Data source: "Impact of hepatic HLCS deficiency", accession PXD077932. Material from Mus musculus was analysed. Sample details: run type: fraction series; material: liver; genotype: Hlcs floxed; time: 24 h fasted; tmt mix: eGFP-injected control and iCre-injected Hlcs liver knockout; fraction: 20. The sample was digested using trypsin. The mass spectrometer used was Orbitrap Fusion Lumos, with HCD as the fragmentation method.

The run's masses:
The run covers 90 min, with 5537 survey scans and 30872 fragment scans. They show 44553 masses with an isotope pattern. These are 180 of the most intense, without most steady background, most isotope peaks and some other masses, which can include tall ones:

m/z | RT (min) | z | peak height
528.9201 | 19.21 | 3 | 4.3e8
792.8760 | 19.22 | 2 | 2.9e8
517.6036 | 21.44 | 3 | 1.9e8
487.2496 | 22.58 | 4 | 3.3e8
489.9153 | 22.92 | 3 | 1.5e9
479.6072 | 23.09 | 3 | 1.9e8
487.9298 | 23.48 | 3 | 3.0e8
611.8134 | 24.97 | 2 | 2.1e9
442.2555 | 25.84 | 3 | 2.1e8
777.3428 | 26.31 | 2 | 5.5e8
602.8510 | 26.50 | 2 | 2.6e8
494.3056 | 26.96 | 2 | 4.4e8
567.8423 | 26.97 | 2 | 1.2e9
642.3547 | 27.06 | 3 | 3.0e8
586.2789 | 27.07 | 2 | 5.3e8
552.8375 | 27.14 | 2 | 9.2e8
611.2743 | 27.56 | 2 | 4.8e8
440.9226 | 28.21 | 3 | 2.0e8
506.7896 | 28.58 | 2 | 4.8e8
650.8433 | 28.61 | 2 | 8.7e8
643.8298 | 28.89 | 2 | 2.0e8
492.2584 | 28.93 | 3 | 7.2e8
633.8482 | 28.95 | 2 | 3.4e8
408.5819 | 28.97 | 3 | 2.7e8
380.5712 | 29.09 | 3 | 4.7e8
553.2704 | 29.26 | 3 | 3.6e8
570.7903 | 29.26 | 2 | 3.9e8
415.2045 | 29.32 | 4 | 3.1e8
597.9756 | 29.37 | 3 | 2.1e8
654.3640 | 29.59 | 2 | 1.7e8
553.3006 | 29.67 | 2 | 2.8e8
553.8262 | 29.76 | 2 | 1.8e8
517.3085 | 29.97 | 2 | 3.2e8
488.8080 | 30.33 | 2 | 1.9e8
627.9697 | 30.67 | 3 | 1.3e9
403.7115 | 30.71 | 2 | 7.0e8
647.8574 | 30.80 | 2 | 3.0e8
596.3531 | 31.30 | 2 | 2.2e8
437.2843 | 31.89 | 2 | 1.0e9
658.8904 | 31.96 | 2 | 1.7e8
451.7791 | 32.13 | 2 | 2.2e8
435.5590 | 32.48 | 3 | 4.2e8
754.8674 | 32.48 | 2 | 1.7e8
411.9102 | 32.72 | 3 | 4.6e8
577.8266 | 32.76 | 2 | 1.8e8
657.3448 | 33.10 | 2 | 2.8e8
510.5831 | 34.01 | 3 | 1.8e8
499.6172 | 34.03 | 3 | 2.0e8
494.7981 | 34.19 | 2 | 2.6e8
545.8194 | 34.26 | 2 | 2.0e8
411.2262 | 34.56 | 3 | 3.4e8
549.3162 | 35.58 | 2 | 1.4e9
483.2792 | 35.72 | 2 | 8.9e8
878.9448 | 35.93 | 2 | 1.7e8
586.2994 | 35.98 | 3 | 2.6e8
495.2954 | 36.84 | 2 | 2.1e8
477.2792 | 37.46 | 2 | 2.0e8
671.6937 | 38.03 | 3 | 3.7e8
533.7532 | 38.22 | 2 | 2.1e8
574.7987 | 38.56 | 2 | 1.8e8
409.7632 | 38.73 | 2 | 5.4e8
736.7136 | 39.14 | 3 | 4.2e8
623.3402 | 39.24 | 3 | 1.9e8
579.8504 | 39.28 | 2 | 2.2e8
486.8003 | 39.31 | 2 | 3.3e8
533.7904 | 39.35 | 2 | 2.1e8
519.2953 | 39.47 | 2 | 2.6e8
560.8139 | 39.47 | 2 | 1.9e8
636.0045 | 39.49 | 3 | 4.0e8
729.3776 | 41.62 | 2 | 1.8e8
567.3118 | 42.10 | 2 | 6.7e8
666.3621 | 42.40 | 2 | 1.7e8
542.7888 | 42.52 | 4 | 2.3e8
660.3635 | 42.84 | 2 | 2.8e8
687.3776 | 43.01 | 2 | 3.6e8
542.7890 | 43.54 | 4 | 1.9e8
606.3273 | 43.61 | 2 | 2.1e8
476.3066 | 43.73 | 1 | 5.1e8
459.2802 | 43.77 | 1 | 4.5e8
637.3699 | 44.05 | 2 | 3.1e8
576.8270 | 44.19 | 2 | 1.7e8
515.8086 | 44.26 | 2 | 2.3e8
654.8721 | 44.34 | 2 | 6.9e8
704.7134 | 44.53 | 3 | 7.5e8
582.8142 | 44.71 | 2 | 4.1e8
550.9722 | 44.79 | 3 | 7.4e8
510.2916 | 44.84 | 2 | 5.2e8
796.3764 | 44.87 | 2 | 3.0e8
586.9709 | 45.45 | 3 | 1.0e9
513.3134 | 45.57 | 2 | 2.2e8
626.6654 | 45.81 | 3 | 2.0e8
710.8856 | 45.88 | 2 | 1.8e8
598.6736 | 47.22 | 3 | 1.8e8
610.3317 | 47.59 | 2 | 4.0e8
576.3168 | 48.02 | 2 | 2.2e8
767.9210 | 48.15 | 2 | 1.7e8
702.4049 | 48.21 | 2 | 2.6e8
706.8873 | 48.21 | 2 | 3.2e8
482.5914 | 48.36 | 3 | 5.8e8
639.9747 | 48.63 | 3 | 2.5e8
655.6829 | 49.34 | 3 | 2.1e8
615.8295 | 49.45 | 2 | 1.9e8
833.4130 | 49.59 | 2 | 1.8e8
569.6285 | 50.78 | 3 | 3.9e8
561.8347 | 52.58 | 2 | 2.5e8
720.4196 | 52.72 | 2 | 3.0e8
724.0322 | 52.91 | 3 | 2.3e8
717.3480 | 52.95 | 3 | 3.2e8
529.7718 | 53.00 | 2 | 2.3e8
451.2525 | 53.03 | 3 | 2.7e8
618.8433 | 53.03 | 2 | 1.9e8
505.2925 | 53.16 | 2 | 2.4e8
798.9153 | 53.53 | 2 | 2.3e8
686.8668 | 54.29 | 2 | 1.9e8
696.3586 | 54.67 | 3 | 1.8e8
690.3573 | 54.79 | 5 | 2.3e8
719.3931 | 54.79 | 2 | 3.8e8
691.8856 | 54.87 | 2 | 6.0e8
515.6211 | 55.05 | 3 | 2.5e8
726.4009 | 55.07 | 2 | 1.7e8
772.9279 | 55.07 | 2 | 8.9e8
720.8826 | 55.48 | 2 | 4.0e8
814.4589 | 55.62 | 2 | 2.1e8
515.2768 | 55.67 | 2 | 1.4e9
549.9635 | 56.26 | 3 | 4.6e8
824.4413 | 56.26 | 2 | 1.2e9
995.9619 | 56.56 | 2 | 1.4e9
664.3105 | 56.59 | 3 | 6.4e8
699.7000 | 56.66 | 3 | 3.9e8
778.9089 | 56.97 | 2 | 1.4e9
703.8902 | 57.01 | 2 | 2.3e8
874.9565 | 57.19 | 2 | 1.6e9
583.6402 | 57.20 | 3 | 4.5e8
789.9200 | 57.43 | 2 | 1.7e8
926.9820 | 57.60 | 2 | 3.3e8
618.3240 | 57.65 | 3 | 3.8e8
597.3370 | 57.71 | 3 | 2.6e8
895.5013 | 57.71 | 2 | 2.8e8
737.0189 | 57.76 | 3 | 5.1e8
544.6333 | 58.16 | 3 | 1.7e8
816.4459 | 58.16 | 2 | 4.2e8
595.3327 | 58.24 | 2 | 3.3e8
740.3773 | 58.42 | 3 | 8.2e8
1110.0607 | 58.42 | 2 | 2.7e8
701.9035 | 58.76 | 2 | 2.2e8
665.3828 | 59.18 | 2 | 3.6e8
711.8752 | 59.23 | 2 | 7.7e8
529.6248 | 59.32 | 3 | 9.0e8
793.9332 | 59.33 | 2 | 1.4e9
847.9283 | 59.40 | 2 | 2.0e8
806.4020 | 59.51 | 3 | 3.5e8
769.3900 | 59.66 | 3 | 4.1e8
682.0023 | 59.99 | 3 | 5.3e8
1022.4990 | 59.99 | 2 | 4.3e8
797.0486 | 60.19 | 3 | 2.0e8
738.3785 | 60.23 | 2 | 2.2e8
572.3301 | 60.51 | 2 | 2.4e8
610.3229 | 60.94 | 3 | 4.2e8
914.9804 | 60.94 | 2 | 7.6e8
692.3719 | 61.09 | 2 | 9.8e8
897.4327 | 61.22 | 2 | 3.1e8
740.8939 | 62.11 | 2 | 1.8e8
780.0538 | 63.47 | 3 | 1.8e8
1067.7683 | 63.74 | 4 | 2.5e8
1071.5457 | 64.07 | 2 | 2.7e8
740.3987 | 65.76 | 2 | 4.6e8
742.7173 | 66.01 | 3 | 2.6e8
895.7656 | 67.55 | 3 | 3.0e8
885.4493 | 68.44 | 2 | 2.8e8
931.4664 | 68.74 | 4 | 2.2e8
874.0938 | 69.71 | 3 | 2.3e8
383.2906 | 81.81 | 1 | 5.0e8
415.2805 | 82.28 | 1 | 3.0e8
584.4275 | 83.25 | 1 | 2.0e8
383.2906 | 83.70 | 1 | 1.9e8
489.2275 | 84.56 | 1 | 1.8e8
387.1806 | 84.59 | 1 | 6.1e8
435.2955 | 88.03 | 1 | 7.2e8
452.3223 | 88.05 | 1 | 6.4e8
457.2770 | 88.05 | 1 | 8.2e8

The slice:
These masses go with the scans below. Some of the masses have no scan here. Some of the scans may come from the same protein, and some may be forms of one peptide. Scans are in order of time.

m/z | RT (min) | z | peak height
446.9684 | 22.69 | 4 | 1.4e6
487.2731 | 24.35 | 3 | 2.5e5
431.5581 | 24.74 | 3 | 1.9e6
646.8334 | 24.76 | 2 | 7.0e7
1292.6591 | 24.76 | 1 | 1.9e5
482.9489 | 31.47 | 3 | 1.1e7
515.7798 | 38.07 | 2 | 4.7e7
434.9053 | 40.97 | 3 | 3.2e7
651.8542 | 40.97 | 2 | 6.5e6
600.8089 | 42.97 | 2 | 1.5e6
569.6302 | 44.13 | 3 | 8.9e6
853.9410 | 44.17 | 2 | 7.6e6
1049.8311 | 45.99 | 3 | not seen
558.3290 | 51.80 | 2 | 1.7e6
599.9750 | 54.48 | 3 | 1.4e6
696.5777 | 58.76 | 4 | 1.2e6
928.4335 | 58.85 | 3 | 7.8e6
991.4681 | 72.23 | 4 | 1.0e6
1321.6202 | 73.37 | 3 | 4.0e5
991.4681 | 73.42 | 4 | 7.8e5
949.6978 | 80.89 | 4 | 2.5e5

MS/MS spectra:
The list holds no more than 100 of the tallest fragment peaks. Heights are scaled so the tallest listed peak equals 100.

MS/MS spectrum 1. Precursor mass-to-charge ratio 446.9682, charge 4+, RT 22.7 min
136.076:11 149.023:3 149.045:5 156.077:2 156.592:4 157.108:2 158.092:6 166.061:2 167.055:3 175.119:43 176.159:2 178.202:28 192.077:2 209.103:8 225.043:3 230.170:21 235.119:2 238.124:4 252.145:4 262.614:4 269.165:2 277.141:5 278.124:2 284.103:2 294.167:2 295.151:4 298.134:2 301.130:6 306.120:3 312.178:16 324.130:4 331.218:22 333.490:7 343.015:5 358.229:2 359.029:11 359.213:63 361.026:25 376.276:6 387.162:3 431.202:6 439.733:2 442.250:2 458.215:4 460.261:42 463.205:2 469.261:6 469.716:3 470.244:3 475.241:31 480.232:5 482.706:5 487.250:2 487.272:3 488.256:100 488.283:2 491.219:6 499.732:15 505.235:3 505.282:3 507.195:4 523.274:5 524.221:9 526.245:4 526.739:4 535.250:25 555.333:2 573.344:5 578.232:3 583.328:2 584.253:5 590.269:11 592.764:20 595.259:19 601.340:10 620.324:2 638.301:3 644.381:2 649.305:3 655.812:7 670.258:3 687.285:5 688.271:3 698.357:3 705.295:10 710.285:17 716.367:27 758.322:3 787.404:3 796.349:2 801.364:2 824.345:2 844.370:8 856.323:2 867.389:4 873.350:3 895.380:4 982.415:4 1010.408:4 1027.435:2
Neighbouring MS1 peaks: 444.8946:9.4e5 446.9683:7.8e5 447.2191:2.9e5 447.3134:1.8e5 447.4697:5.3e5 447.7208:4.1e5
Sequence: [TMT6plex]-EEIDAHRDDYHR
Reliability: 0.99
From: Spectrin beta chain, erythrocytic (Sptb, P15508)
Assigned peaks: 175.119 y1+; 312.178 y2+; 156.592 y2++; 475.241 y3+; 238.124 y3++; 590.269 y4+; 705.295 y5+; 431.202 y6++; 499.732 y7++; 333.490 y7+++; 535.250 y8++; 592.764 y9++; 649.305 y10++; 359.213 b1+; 488.256 b2+; 601.340 b3+; 716.367 b4+; 787.404 b5+; 655.812 b9++; 157.108 y1-H2O+; 158.092 y1-NH3+; 294.167 y2-H2O+; 295.151 y2-NH3+; 458.215 y3-NH3+; 687.285 y5-H2O+; 688.271 y5-NH3+; 844.370 y6-NH3+; 491.219 y7-NH3++; 526.245 y8-H2O++; 526.739 y8-NH3++; 584.253 y9-NH3++; 470.244 b2-H2O+; 583.328 b3-H2O+; 698.357 b4-H2O+; 331.218 a1+; 460.261 a2+; 573.344 a3+; 209.103 int(AH); 301.130 int(YH); 324.130 int(DAH); 387.162 int(RDD); 480.232 int(DAHR); 524.221 int(HRDD); 136.076 imm(Y); 230.170 whole tag

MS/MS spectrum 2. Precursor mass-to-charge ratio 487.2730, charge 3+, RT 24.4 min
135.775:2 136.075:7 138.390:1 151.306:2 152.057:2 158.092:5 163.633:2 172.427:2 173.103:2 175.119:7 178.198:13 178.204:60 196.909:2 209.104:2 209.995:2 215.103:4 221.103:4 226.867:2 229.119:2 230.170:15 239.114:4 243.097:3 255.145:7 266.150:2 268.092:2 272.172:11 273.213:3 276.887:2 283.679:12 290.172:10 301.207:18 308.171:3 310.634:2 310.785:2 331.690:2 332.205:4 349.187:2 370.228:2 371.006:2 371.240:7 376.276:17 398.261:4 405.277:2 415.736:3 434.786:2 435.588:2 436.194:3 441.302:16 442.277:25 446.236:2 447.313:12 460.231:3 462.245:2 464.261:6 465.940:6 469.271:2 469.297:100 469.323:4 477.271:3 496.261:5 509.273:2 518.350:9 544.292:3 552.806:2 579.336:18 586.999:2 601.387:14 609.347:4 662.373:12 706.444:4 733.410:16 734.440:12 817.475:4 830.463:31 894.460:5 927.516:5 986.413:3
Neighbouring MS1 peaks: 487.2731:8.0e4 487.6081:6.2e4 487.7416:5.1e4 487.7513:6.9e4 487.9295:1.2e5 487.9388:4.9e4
Sequence: [TMT6plex]-APAPPAM[Oxidation]HAVPR
Reliability: 0.99
From: F-box and leucine-rich repeat protein 18 (Fbxl18, E9PYR1)
Assigned peaks: 175.119 y1+; 272.172 y2+; 371.240 y3+; 442.277 y4+; 579.336 y5+; 290.172 y5++; 894.460 y8+; 496.261 y9++; 301.207 b1+; 398.261 b2+; 469.297 b3+; 734.440 b6+; 158.092 y1-NH3+; 255.145 y2-NH3+; 662.373 y6-CH4SO+; 733.410 y7-CH4SO+; 830.463 y8-CH4SO+; 927.516 y9-CH4SO+; 464.261 y9-CH4SO++; 817.475 b7-CH4SO+; 273.213 a1+; 441.302 a3+; 706.444 a6+; 465.940 precursor-CH4SO+++; 209.104 int(HA); 266.150 int(PAP); 308.171 int(HAV); 230.170 whole tag

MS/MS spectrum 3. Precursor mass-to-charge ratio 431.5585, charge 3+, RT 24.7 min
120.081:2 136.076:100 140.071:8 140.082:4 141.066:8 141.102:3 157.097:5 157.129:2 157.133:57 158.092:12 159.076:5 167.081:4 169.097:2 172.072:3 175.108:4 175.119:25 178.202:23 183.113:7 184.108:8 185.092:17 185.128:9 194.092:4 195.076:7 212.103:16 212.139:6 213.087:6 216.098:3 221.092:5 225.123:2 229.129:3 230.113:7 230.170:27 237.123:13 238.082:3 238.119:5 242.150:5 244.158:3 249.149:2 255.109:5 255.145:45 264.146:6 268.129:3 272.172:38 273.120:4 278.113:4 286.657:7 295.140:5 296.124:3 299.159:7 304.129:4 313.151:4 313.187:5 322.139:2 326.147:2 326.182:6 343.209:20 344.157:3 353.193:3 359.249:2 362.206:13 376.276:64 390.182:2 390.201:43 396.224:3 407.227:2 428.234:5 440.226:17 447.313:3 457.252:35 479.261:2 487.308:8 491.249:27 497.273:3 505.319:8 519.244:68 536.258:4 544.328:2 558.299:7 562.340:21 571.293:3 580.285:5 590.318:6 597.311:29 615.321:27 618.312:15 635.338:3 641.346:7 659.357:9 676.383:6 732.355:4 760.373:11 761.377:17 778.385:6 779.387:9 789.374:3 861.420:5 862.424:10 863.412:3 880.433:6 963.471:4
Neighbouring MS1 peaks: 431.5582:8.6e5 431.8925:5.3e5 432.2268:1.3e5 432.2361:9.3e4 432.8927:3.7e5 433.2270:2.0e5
Sequence: ALQTTYGTNAPR
Reliability: 0.99
From: Aflatoxin B1 aldehyde reductase member 2 (Akr7a2, Q8CG76)
Assigned peaks: 175.119 y1+; 272.172 y2+; 343.209 y3+; 457.252 y4+; 229.129 y4++; 558.299 y5+; 615.321 y6+; 778.385 y7+; 185.128 b2+; 313.187 b3+; 158.092 y1-NH3+; 255.145 y2-NH3+; 326.182 y3-NH3+; 597.311 y6-H2O+; 299.159 y6-H2O++; 760.373 y7-H2O+; 861.420 y8-H2O+; 396.224 b4-H2O+; 497.273 b5-H2O+; 157.133 a2+; 141.066 int(GT-H2O); 141.102 int(AP-CO); 159.076 int(GT); 169.097 int(AP); 212.103 int(QT-H2O); 216.098 int(TN); 221.092 int(YG); 230.113 int(QT); 242.150 int(LQ); 255.109 int(GTN-H2O); 273.120 int(GTN); 304.129 int(TYG-H2O); 322.139 int(TYG); 344.157 int(GTNA); 136.076 imm(Y)

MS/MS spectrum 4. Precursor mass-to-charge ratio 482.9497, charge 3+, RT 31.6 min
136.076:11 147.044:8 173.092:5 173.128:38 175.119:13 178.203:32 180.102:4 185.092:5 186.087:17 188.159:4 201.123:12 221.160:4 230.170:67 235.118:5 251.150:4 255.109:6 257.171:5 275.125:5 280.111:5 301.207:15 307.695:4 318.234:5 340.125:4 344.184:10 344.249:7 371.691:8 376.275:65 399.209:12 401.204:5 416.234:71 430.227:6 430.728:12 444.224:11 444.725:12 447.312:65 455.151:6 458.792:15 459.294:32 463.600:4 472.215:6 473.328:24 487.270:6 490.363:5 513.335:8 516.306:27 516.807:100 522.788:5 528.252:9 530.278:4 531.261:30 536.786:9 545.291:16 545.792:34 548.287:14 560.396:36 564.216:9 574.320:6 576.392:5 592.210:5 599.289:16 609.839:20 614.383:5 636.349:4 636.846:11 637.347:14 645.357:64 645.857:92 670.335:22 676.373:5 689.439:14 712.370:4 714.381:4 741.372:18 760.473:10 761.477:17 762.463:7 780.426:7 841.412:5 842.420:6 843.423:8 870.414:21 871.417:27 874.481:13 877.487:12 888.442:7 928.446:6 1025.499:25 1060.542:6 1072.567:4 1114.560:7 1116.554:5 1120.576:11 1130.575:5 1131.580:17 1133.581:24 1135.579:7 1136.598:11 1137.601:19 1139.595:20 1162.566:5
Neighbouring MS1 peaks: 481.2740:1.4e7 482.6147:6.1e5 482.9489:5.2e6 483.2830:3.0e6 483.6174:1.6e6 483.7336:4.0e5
Sequence: [TMT6plex]-ADDRAELAK[TMT6plex]
Reliability: 0.99
From: Albumin (Alb, P07724)
Assigned peaks: 376.275 y1+; 447.312 y2+; 560.396 y3+; 689.439 y4+; 760.473 y5+; 458.792 y6++; 516.306 y7++; 301.207 b1+; 416.234 b2+; 531.261 b3+; 344.184 b4++; 444.224 b6++; 670.335 b4-NH3+; 741.372 b5-NH3+; 870.414 b6-NH3+; 472.215 int(DRAE); 230.170 whole tag; 444.725 b6++ M+1

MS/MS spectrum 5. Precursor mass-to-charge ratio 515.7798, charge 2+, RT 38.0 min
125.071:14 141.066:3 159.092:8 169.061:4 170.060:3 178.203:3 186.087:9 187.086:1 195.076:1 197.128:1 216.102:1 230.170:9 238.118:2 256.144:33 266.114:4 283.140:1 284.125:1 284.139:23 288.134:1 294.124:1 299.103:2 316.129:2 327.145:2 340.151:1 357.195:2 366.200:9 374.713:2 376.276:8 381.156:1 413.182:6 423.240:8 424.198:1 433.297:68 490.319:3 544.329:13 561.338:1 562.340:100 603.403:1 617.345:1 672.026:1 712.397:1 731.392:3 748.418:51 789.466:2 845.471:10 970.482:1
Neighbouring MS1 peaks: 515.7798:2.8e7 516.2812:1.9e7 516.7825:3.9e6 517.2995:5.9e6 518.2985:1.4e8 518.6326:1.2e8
Sequence: ANPWEGK[TMT6plex]
Reliability: 0.98
From: Aflatoxin B1 aldehyde reductase member 2 (Akr7a2, Q8CG76)
Assigned peaks: 376.276 y1+; 433.297 y2+; 562.340 y3+; 748.418 y4+; 374.713 y4++; 845.471 y5+; 423.240 y5++; 186.087 b2+; 283.140 b3+; 544.329 y3-H2O+; 731.392 y4-NH3+; 366.200 y4-NH3++; 169.061 b2-NH3+; 266.114 b3-NH3+; 256.144 int(PW-CO); 284.139 int(PW); 288.134 int(WE-CO); 316.129 int(WE); 413.182 int(PWE); 159.092 imm(W); 230.170 whole tag

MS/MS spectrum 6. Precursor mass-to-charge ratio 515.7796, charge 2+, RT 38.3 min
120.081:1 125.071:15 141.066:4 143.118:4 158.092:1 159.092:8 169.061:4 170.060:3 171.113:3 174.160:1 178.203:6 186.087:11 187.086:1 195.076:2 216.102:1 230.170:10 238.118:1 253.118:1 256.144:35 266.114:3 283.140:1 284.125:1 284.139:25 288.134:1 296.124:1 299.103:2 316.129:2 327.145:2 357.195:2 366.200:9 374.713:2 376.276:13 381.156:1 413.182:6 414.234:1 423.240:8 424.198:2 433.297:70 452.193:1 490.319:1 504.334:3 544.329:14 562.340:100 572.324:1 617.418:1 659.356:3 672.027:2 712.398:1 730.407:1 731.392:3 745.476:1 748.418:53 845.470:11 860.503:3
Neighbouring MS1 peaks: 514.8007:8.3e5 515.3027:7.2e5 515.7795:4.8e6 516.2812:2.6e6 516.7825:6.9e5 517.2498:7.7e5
Same precursor as scan 5 and at about the same time. The peaks in common include that scan's b3+, y1+, y2+, y3+, y4+, y4++, y5+ and y5++.
Sequence: ANPWEGK[TMT6plex]
Reliability: 0.98
From: Aflatoxin B1 aldehyde reductase member 2 (Akr7a2, Q8CG76)
Assigned peaks: 376.276 y1+; 433.297 y2+; 562.340 y3+; 748.418 y4+; 374.713 y4++; 845.470 y5+; 423.240 y5++; 186.087 b2+; 283.140 b3+; 544.329 y3-H2O+; 730.407 y4-H2O+; 731.392 y4-NH3+; 366.200 y4-NH3++; 414.234 y5-H2O++; 169.061 b2-NH3+; 266.114 b3-NH3+; 452.193 b4-NH3+; 158.092 a2+; 256.144 int(PW-CO); 284.139 int(PW); 288.134 int(WE-CO); 316.129 int(WE); 413.182 int(PWE); 159.092 imm(W); 230.170 whole tag

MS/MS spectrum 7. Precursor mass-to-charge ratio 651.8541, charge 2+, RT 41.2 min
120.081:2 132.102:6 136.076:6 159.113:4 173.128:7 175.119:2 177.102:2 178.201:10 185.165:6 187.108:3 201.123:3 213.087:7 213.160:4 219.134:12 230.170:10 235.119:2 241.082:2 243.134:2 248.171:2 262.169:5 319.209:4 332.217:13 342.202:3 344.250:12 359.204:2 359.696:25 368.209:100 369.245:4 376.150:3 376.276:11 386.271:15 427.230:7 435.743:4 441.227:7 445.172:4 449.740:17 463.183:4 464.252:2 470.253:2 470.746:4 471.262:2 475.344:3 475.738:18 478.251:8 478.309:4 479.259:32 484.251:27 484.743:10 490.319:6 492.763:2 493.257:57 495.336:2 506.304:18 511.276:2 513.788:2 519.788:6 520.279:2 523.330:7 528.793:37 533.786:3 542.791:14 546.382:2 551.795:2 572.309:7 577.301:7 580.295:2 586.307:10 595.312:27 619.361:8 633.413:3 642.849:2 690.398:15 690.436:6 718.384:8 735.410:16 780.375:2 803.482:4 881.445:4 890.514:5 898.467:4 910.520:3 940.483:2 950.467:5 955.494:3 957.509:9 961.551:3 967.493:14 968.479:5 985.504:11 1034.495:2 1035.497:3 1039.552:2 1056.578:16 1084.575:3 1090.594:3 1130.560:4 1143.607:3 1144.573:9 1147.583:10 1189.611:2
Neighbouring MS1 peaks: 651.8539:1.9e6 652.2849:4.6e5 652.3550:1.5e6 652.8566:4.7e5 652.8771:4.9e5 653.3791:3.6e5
Sequence: [TMT6plex]-RHPDYSVSL
Reliability: 0.99
From: Albumin (Alb, P07724)
Assigned peaks: 132.102 y1+; 219.134 y2+; 780.375 y7+; 386.271 b1+; 523.330 b2+; 735.410 b4+; 368.209 b4++; 898.467 b5+; 449.740 b5++; 985.504 b6+; 493.257 b6++; 1084.575 b7+; 542.791 b7++; 586.307 b8++; 201.123 y2-H2O+; 506.304 b2-NH3+; 718.384 b4-NH3+; 359.204 b4-H2O++; 359.696 b4-NH3++; 881.445 b5-NH3+; 441.227 b5-NH3++; 967.493 b6-H2O+; 968.479 b6-NH3+; 484.251 b6-H2O++; 484.743 b6-NH3++; 533.786 b7-H2O++; 577.301 b8-H2O++; 495.336 a2+; 957.509 a6+; 1056.578 a7+; 642.849 precursor-H2O++; 159.113 int(SV-CO); 187.108 int(SV); 213.087 int(PD); 235.119 int(HP); 376.150 int(PDY); 463.183 int(PDYS); 136.076 imm(Y); 230.170 whole tag

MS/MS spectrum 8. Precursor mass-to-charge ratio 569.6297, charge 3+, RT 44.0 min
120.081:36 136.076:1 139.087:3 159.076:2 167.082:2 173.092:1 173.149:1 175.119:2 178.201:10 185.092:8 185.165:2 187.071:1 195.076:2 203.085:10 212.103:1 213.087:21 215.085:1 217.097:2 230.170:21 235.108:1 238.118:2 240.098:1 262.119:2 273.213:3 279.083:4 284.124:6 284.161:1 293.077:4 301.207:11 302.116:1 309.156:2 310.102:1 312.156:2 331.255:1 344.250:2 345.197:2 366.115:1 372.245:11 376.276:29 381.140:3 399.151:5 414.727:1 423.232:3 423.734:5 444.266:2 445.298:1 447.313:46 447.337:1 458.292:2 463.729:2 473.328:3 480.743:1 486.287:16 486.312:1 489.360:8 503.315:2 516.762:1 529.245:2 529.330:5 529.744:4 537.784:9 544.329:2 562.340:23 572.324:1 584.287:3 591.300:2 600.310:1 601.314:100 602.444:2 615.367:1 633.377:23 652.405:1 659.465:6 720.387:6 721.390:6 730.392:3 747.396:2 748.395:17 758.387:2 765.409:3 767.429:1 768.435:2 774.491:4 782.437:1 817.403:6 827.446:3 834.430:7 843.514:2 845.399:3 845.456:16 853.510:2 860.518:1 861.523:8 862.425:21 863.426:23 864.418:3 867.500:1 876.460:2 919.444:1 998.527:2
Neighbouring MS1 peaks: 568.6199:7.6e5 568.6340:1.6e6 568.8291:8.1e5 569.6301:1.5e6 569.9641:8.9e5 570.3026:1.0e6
Sequence: [TMT6plex]-AANDFNPDADAK[TMT6plex]
Reliability: 0.99
From: Annexin A6 (Anxa6, P14824)
Assigned peaks: 376.276 y1+; 447.313 y2+; 562.340 y3+; 633.377 y4+; 845.456 y6+; 423.232 y6++; 301.207 b1+; 372.245 b2+; 486.287 b3+; 601.314 b4+; 862.425 b6+; 544.329 y3-H2O+; 615.367 y4-H2O+; 730.392 y5-H2O+; 827.446 y6-H2O+; 584.287 b4-NH3+; 845.399 b6-NH3+; 273.213 a1+; 344.250 a2+; 458.292 a3+; 834.430 a6+; 159.076 int(DA-CO); 185.092 int(PD-CO); 187.071 int(DA); 212.103 int(NP); 213.087 int(PD); 262.119 int(FN); 284.124 int(PDA); 399.151 int(PDAD); 120.081 imm(F); 230.170 whole tag; 863.426 b6+ M+1

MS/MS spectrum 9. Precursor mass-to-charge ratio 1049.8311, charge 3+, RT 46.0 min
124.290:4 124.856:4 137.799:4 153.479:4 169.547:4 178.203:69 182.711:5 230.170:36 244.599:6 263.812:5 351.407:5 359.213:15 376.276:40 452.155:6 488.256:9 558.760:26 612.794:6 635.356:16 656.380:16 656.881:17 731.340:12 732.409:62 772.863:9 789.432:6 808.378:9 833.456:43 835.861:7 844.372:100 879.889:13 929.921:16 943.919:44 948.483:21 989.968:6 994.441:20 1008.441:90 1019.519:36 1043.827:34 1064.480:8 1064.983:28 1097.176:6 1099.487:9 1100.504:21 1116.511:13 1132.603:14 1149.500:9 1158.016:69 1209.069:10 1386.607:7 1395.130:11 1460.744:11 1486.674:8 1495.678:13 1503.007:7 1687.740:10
Sequence: [TMT6plex]-EEGGENRDQAQEDAQEIADTPSGDK[TMT6plex]
Reliability: 0.99
From: a variant or close relative of Annexin A6 (Anxa6, P14824)
Assigned peaks: 376.276 y1+; 635.356 y4+; 732.409 y5+; 833.456 y6+; 948.483 y7+; 1019.519 y8+; 1132.603 y9+; 1460.744 y12+; 1209.069 y20++; 1395.130 y24++; 359.213 b1+; 488.256 b2+; 731.340 b5+; 1116.511 b8+; 558.760 b8++; 1687.740 b13+; 844.372 b13++; 879.889 b14++; 943.919 b15++; 1008.441 b16++; 1064.983 b17++; 1100.504 b18++; 1158.016 b19++; 1386.607 b24++; 1099.487 b8-NH3+; 835.861 b13-NH3++; 1149.500 b19-NH3++; 1043.827 precursor-H2O+++; 230.170 whole tag

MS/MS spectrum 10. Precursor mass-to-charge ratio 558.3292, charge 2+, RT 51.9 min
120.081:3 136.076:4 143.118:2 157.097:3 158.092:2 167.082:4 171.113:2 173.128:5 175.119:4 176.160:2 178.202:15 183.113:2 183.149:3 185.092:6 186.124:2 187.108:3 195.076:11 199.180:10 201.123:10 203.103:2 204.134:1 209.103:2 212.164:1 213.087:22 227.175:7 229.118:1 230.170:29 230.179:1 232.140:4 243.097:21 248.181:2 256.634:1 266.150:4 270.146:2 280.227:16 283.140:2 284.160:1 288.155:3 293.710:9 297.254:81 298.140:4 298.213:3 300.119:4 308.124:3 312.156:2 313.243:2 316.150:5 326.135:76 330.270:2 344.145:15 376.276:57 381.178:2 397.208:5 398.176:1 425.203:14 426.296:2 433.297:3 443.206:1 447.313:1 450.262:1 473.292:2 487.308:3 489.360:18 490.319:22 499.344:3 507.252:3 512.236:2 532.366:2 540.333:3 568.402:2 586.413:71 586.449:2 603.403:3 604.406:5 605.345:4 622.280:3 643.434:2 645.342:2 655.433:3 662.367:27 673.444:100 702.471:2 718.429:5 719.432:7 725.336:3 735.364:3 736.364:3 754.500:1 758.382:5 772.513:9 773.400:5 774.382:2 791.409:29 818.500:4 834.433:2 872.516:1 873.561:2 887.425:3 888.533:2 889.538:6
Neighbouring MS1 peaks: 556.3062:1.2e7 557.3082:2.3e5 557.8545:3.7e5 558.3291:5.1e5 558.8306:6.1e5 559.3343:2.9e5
Sequence: [Acetyl]-AETVSPLK[TMT6plex]
Reliability: 0.99
From: Mitofusin-1 (Mfn1, Q811U4)
Assigned peaks: 376.276 y1+; 489.360 y2+; 586.413 y3+; 673.444 y4+; 772.513 y5+; 873.561 y6+; 243.097 b2+; 344.145 b3+; 568.402 y3-H2O+; 655.433 y4-H2O+; 754.500 y5-H2O+; 326.135 b3-H2O+; 425.203 b4-H2O+; 512.236 b5-H2O+; 316.150 a3+; 157.097 int(SP-CO); 167.082 int(SP-H2O); 173.128 int(TV-CO); 183.113 int(TV-H2O); 185.092 int(SP); 187.108 int(VS); 201.123 int(TV); 266.150 int(VSP-H2O); 270.146 int(TVS-H2O); 284.160 int(VSP); 288.155 int(TVS); 230.170 whole tag

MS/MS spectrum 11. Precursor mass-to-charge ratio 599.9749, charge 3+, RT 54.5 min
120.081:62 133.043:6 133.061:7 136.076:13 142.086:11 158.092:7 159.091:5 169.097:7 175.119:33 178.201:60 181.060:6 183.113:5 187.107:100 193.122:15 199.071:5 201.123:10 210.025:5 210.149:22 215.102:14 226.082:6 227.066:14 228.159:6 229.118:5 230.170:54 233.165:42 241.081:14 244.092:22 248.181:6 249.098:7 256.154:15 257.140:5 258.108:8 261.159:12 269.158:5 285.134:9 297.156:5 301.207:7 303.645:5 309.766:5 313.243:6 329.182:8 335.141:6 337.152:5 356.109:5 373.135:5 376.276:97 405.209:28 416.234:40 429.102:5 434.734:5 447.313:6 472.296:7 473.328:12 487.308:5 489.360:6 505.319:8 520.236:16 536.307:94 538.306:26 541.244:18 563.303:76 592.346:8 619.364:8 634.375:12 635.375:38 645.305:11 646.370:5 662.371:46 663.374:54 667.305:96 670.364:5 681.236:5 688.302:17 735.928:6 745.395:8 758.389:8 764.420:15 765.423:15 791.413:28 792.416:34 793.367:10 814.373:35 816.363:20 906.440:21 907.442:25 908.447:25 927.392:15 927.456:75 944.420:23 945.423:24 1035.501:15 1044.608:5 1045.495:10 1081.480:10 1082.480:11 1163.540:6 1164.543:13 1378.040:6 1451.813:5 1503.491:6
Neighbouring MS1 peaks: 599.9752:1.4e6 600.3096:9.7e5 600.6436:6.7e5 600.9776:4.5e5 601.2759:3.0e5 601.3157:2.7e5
Sequence: [TMT6plex]-ADFVEDQEVC[Carbamidomethyl]K[TMT6plex]
Reliability: 0.99
From: Albumin (Alb, P07724)
Assigned peaks: 376.276 y1+; 536.307 y2+; 635.375 y3+; 764.420 y4+; 301.207 b1+; 416.234 b2+; 563.303 b3+; 662.371 b4+; 791.413 b5+; 906.440 b6+; 1163.540 b8+; 634.375 a4+; 373.135 int(EDQ); 120.081 imm(F); 133.043 imm(C(cam)); 230.170 whole tag

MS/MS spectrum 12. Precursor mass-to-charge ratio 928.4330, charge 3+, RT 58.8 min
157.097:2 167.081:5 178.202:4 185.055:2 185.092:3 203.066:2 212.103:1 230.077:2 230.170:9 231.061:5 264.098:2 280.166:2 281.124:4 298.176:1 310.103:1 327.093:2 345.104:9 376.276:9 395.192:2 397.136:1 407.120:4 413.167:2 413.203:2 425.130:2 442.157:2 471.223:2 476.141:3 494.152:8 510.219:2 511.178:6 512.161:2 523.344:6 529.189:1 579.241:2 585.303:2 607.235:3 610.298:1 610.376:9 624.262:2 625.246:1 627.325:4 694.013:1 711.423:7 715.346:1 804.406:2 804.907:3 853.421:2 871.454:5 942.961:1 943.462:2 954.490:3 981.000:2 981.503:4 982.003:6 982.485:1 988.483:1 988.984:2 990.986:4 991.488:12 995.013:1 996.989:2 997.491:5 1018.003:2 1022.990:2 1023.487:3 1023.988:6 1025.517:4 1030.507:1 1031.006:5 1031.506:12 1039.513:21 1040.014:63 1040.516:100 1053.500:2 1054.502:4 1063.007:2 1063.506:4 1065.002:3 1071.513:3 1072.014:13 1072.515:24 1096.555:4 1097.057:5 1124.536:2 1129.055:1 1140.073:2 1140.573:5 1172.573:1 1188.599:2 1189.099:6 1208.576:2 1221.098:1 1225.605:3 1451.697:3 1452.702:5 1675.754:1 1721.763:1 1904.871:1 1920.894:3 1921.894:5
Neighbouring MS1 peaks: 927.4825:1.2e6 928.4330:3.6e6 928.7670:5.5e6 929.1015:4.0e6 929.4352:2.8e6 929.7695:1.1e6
Sequence: DDNPSLPPFERPEAEAM[Oxidation]C[Carbamidomethyl]TSFK[TMT6plex]
Reliability: 0.90
From: Albumin (Alb, P07724)
Assigned peaks: 376.276 y1+; 523.344 y2+; 610.376 y3+; 711.423 y4+; 871.454 y5+; 1022.990 y15++; 1071.513 y16++; 231.061 b2+; 345.104 b3+; 442.157 b4+; 529.189 b5+; 954.490 y6-CH4SO+; 1225.605 y9-CH4SO+; 1451.697 y11-CH4SO+; 990.986 y15-CH4SO++; 1039.513 y16-CH4SO++; 1063.007 y16-NH3++; 327.093 b3-H2O+; 425.130 b4-NH3+; 511.178 b5-H2O+; 512.161 b5-NH3+; 624.262 b6-H2O+; 625.246 b6-NH3+; 203.066 a2+; 230.170 whole tag; 1023.487 y15++ M+1; 1023.988 y15++ M+2; 1063.506 y16-NH3++ M+1

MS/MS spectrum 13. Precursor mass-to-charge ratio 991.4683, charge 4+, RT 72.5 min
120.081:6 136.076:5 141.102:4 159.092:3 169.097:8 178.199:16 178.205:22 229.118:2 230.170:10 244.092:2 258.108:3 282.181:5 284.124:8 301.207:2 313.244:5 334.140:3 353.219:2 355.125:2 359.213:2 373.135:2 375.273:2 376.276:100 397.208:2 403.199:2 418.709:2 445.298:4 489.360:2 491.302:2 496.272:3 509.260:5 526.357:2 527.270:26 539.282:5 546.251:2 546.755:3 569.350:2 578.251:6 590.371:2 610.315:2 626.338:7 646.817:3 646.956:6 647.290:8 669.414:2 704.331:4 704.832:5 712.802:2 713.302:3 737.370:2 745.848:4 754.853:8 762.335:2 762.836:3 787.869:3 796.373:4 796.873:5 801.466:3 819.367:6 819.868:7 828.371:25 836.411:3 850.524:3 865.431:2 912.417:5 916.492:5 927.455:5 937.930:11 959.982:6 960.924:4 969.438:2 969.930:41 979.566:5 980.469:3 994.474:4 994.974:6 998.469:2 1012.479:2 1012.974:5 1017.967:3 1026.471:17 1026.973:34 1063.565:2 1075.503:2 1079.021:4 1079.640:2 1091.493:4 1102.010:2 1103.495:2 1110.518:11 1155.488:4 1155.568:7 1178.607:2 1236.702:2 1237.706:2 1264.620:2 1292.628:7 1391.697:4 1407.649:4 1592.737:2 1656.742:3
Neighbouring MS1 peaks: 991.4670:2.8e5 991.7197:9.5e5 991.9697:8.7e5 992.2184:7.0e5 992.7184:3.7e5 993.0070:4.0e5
Sequence: [TMT6plex]-AHC[Carbamidomethyl]LSEVEHDTM[Oxidation]PADLPAIAADFVEDQEVC[Trioxidation]K[TMT6plex]
Reliability: 0.90
From: Albumin (Alb, P07724)
Assigned peaks: 376.276 y1+; 527.270 y2+; 626.338 y3+; 998.469 y6+; 301.207 b1+; 927.455 b6+; 1155.568 b8+; 1292.628 b9+; 646.817 b9++; 1407.649 b10+; 704.331 b10++; 754.853 b11++; 828.371 b12++; 912.417 b14++; 969.930 b15++; 646.956 b15+++; 1026.471 b16++; 1110.518 b18++; 509.260 y2-H2O+; 737.370 y4-H2O+; 865.431 y5-H2O+; 745.848 b11-H2O++; 819.367 b12-H2O++; 960.924 b15-H2O++; 141.102 int(PA-CO); 169.097 int(PA); 229.118 int(EV); 244.092 int(DQ); 258.108 int(QE); 282.181 int(LPA); 284.124 int(PAD); 334.140 int(ADF); 353.219 int(PAIA); 355.125 int(EDQ-H2O); 373.135 int(EDQ); 397.208 int(PADL); 539.282 int(PAIAAD); 120.081 imm(F); 230.170 whole tag; 647.290 b15+++ M+1; 704.832 b10++ M+1; 819.868 b12-H2O++ M+1; 1026.973 b16++ M+1

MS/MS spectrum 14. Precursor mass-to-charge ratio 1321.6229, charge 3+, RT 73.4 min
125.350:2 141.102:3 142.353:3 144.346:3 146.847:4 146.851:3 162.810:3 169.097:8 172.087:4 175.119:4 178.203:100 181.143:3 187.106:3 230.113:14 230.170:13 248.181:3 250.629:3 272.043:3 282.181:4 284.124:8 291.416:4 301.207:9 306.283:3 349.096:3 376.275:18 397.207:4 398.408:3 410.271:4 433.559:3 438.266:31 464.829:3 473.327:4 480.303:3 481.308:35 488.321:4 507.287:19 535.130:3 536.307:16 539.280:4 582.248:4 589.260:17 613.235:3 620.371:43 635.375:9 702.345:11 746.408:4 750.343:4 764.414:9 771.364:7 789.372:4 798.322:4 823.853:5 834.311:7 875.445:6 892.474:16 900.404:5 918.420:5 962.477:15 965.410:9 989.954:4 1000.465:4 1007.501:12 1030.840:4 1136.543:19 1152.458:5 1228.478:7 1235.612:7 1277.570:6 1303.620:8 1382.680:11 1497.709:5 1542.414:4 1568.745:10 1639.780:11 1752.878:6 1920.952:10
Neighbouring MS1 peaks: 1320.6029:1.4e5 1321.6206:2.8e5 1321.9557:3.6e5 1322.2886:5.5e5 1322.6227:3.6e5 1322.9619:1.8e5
Relative to scan 11, the neutral mass is about 2164.94 Da heavier. Recurring here: scan 11's b1+, y1+, y2+, y3+ and y4+.
Sequence: [TMT6plex]-AHC[Trioxidation]LSEVEHDTM[Oxidation]PADLPAIAADFVEDQEVC[Carbamidomethyl]K[TMT6plex]
Reliability: 0.90
From: Albumin (Alb, P07724)
Assigned peaks: 376.275 y1+; 536.307 y2+; 635.375 y3+; 764.414 y4+; 892.474 y5+; 1007.501 y6+; 1136.543 y7+; 1235.612 y8+; 1382.680 y9+; 1497.709 y10+; 1568.745 y11+; 1639.780 y12+; 1752.878 y13+; 1920.952 y15+; 301.207 b1+; 438.266 b2+; 589.260 b3+; 702.345 b4+; 789.372 b5+; 918.420 b6+; 823.853 b12++; 965.410 b15++; 746.408 y4-H2O+; 875.445 y5-NH3+; 771.364 b5-H2O+; 900.404 b6-H2O+; 410.271 a2+; 141.102 int(PA-CO); 169.097 int(PA); 282.181 int(LPA); 284.124 int(PAD); 397.207 int(PADL); 539.280 int(PAIAAD); 230.170 whole tag

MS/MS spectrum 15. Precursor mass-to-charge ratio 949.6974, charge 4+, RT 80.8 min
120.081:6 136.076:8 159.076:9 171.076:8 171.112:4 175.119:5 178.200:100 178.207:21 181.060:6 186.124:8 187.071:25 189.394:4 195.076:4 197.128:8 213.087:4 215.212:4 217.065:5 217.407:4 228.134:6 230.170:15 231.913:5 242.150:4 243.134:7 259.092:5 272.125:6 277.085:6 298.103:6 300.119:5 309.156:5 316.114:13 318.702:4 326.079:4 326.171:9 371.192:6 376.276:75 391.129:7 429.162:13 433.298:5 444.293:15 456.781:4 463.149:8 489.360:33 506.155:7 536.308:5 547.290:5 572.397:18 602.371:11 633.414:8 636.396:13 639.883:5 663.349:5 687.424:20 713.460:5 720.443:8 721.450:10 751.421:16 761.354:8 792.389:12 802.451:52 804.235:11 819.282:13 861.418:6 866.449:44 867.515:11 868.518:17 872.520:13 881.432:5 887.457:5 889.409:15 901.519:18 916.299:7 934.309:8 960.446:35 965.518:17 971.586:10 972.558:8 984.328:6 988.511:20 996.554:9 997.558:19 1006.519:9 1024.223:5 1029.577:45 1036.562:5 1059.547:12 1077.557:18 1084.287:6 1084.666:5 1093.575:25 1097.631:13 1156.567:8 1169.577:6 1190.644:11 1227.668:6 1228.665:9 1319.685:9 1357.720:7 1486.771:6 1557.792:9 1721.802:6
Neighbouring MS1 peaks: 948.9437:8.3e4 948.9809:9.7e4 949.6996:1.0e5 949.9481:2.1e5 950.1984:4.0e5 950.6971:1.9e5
Sequence: [Acetyl]-AGEEM[Oxidation]NEDYPVEIHESLTALESSLGAVDDM[Oxidation]LK[TMT6plex]
Reliability: 0.90
From: Nuclear nucleic acid-binding protein C1D (C1d, O35473)
Assigned peaks: 376.276 y1+; 489.360 y2+; 636.396 y3+; 318.702 y3++; 751.421 y4+; 866.449 y5+; 965.518 y6+; 1036.562 y7+; 1093.575 y8+; 547.290 y8++; 171.076 b2+; 300.119 b3+; 429.162 b4+; 819.282 b7+; 934.309 b8+; 572.397 y3-CH4SO+; 687.424 y4-CH4SO+; 802.451 y5-CH4SO+; 901.519 y6-CH4SO+; 972.558 y7-CH4SO+; 1029.577 y8-CH4SO+; 916.299 b8-H2O+; 272.125 a3+; 228.134 int(GAV); 242.150 int(LGA); 298.103 int(GEE-H2O); 316.114 int(GEE); 326.171 int(PVE); 391.129 int(EM[Oxidation]N); 463.149 int(GEEM[Oxidation]); 506.155 int(M[Oxidation]NED); 136.076 imm(Y); 230.170 whole tag
Likely also present: [TMT6plex]-EEGSEQAPVM[Oxidation]SEDELVSIIDGVLR (3+, m/z 949.81): 175.119 y1+; 444.293 y4+; 761.354 b5+; 872.520 y8+; 889.409 b6+; 960.446 b7+; 971.586 y9+; 1084.666 y10+; 1156.567 b9+

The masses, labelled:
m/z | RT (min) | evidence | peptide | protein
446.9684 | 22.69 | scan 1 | [TMT6plex]-EEIDAHRDDYHR | Sptb
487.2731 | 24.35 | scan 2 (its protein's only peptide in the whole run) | [TMT6plex]-APAPPAM[Oxidation]HAVPR | Fbxl18 (rests on one peptide)
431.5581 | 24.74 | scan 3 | ALQTTYGTNAPR | Akr7a2
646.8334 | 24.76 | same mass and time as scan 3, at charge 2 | ALQTTYGTNAPR | Akr7a2
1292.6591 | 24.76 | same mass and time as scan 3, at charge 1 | ALQTTYGTNAPR | Akr7a2
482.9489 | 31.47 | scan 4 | [TMT6plex]-ADDRAELAK[TMT6plex] | Alb
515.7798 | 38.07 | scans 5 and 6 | ANPWEGK[TMT6plex] | Akr7a2
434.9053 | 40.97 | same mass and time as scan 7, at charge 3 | [TMT6plex]-RHPDYSVSL | Alb
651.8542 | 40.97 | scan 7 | [TMT6plex]-RHPDYSVSL | Alb
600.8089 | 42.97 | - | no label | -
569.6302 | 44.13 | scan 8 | [TMT6plex]-AANDFNPDADAK[TMT6plex] | Anxa6
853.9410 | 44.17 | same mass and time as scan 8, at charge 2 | [TMT6plex]-AANDFNPDADAK[TMT6plex] | Anxa6
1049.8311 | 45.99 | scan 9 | [TMT6plex]-EEGGENRDQAQEDAQEIADTPSGDK[TMT6plex] | a variant or close relative of Anxa6
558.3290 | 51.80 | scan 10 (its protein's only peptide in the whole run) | [Acetyl]-AETVSPLK[TMT6plex] | Mfn1 (rests on one peptide)
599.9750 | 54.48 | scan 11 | [TMT6plex]-ADFVEDQEVC[Carbamidomethyl]K[TMT6plex] | Alb
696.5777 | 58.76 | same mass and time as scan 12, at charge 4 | DDNPSLPPFERPEAEAM[Oxidation]C[Carbamidomethyl]TSFK[TMT6plex] | Alb
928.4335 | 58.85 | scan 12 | DDNPSLPPFERPEAEAM[Oxidation]C[Carbamidomethyl]TSFK[TMT6plex] | Alb
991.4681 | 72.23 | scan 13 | [TMT6plex]-AHC[Carbamidomethyl]LSEVEHDTM[Oxidation]PADLPAIAADFVEDQEVC[Trioxidation]K[TMT6plex] | Alb
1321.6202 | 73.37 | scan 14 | [TMT6plex]-AHC[Trioxidation]LSEVEHDTM[Oxidation]PADLPAIAADFVEDQEVC[Carbamidomethyl]K[TMT6plex] | Alb
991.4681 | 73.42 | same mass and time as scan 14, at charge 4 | [TMT6plex]-AHC[Trioxidation]LSEVEHDTM[Oxidation]PADLPAIAADFVEDQEVC[Carbamidomethyl]K[TMT6plex] | Alb
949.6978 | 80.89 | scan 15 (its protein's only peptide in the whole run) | [Acetyl]-AGEEM[Oxidation]NEDYPVEIHESLTALESSLGAVDDM[Oxidation]LK[TMT6plex] | C1d (rests on one peptide)

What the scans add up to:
- Scans 3, 5 and 6: 2 peptides of Aflatoxin B1 aldehyde reductase member 2 (Akr7a2, Q8CG76). These scans cover residues 114-120 and 287-298 of its 367 residues.
- Scans 4, 7, 11, 12, 13 and 14: 5 peptides of Albumin (Alb, P07724). These scans cover residues 131-152, 278-286, 311-341 and 361-369 of its 608 residues.
- Scans 8 and 9: 2 peptides of Annexin A6 (Anxa6, P14824) or of its close relatives.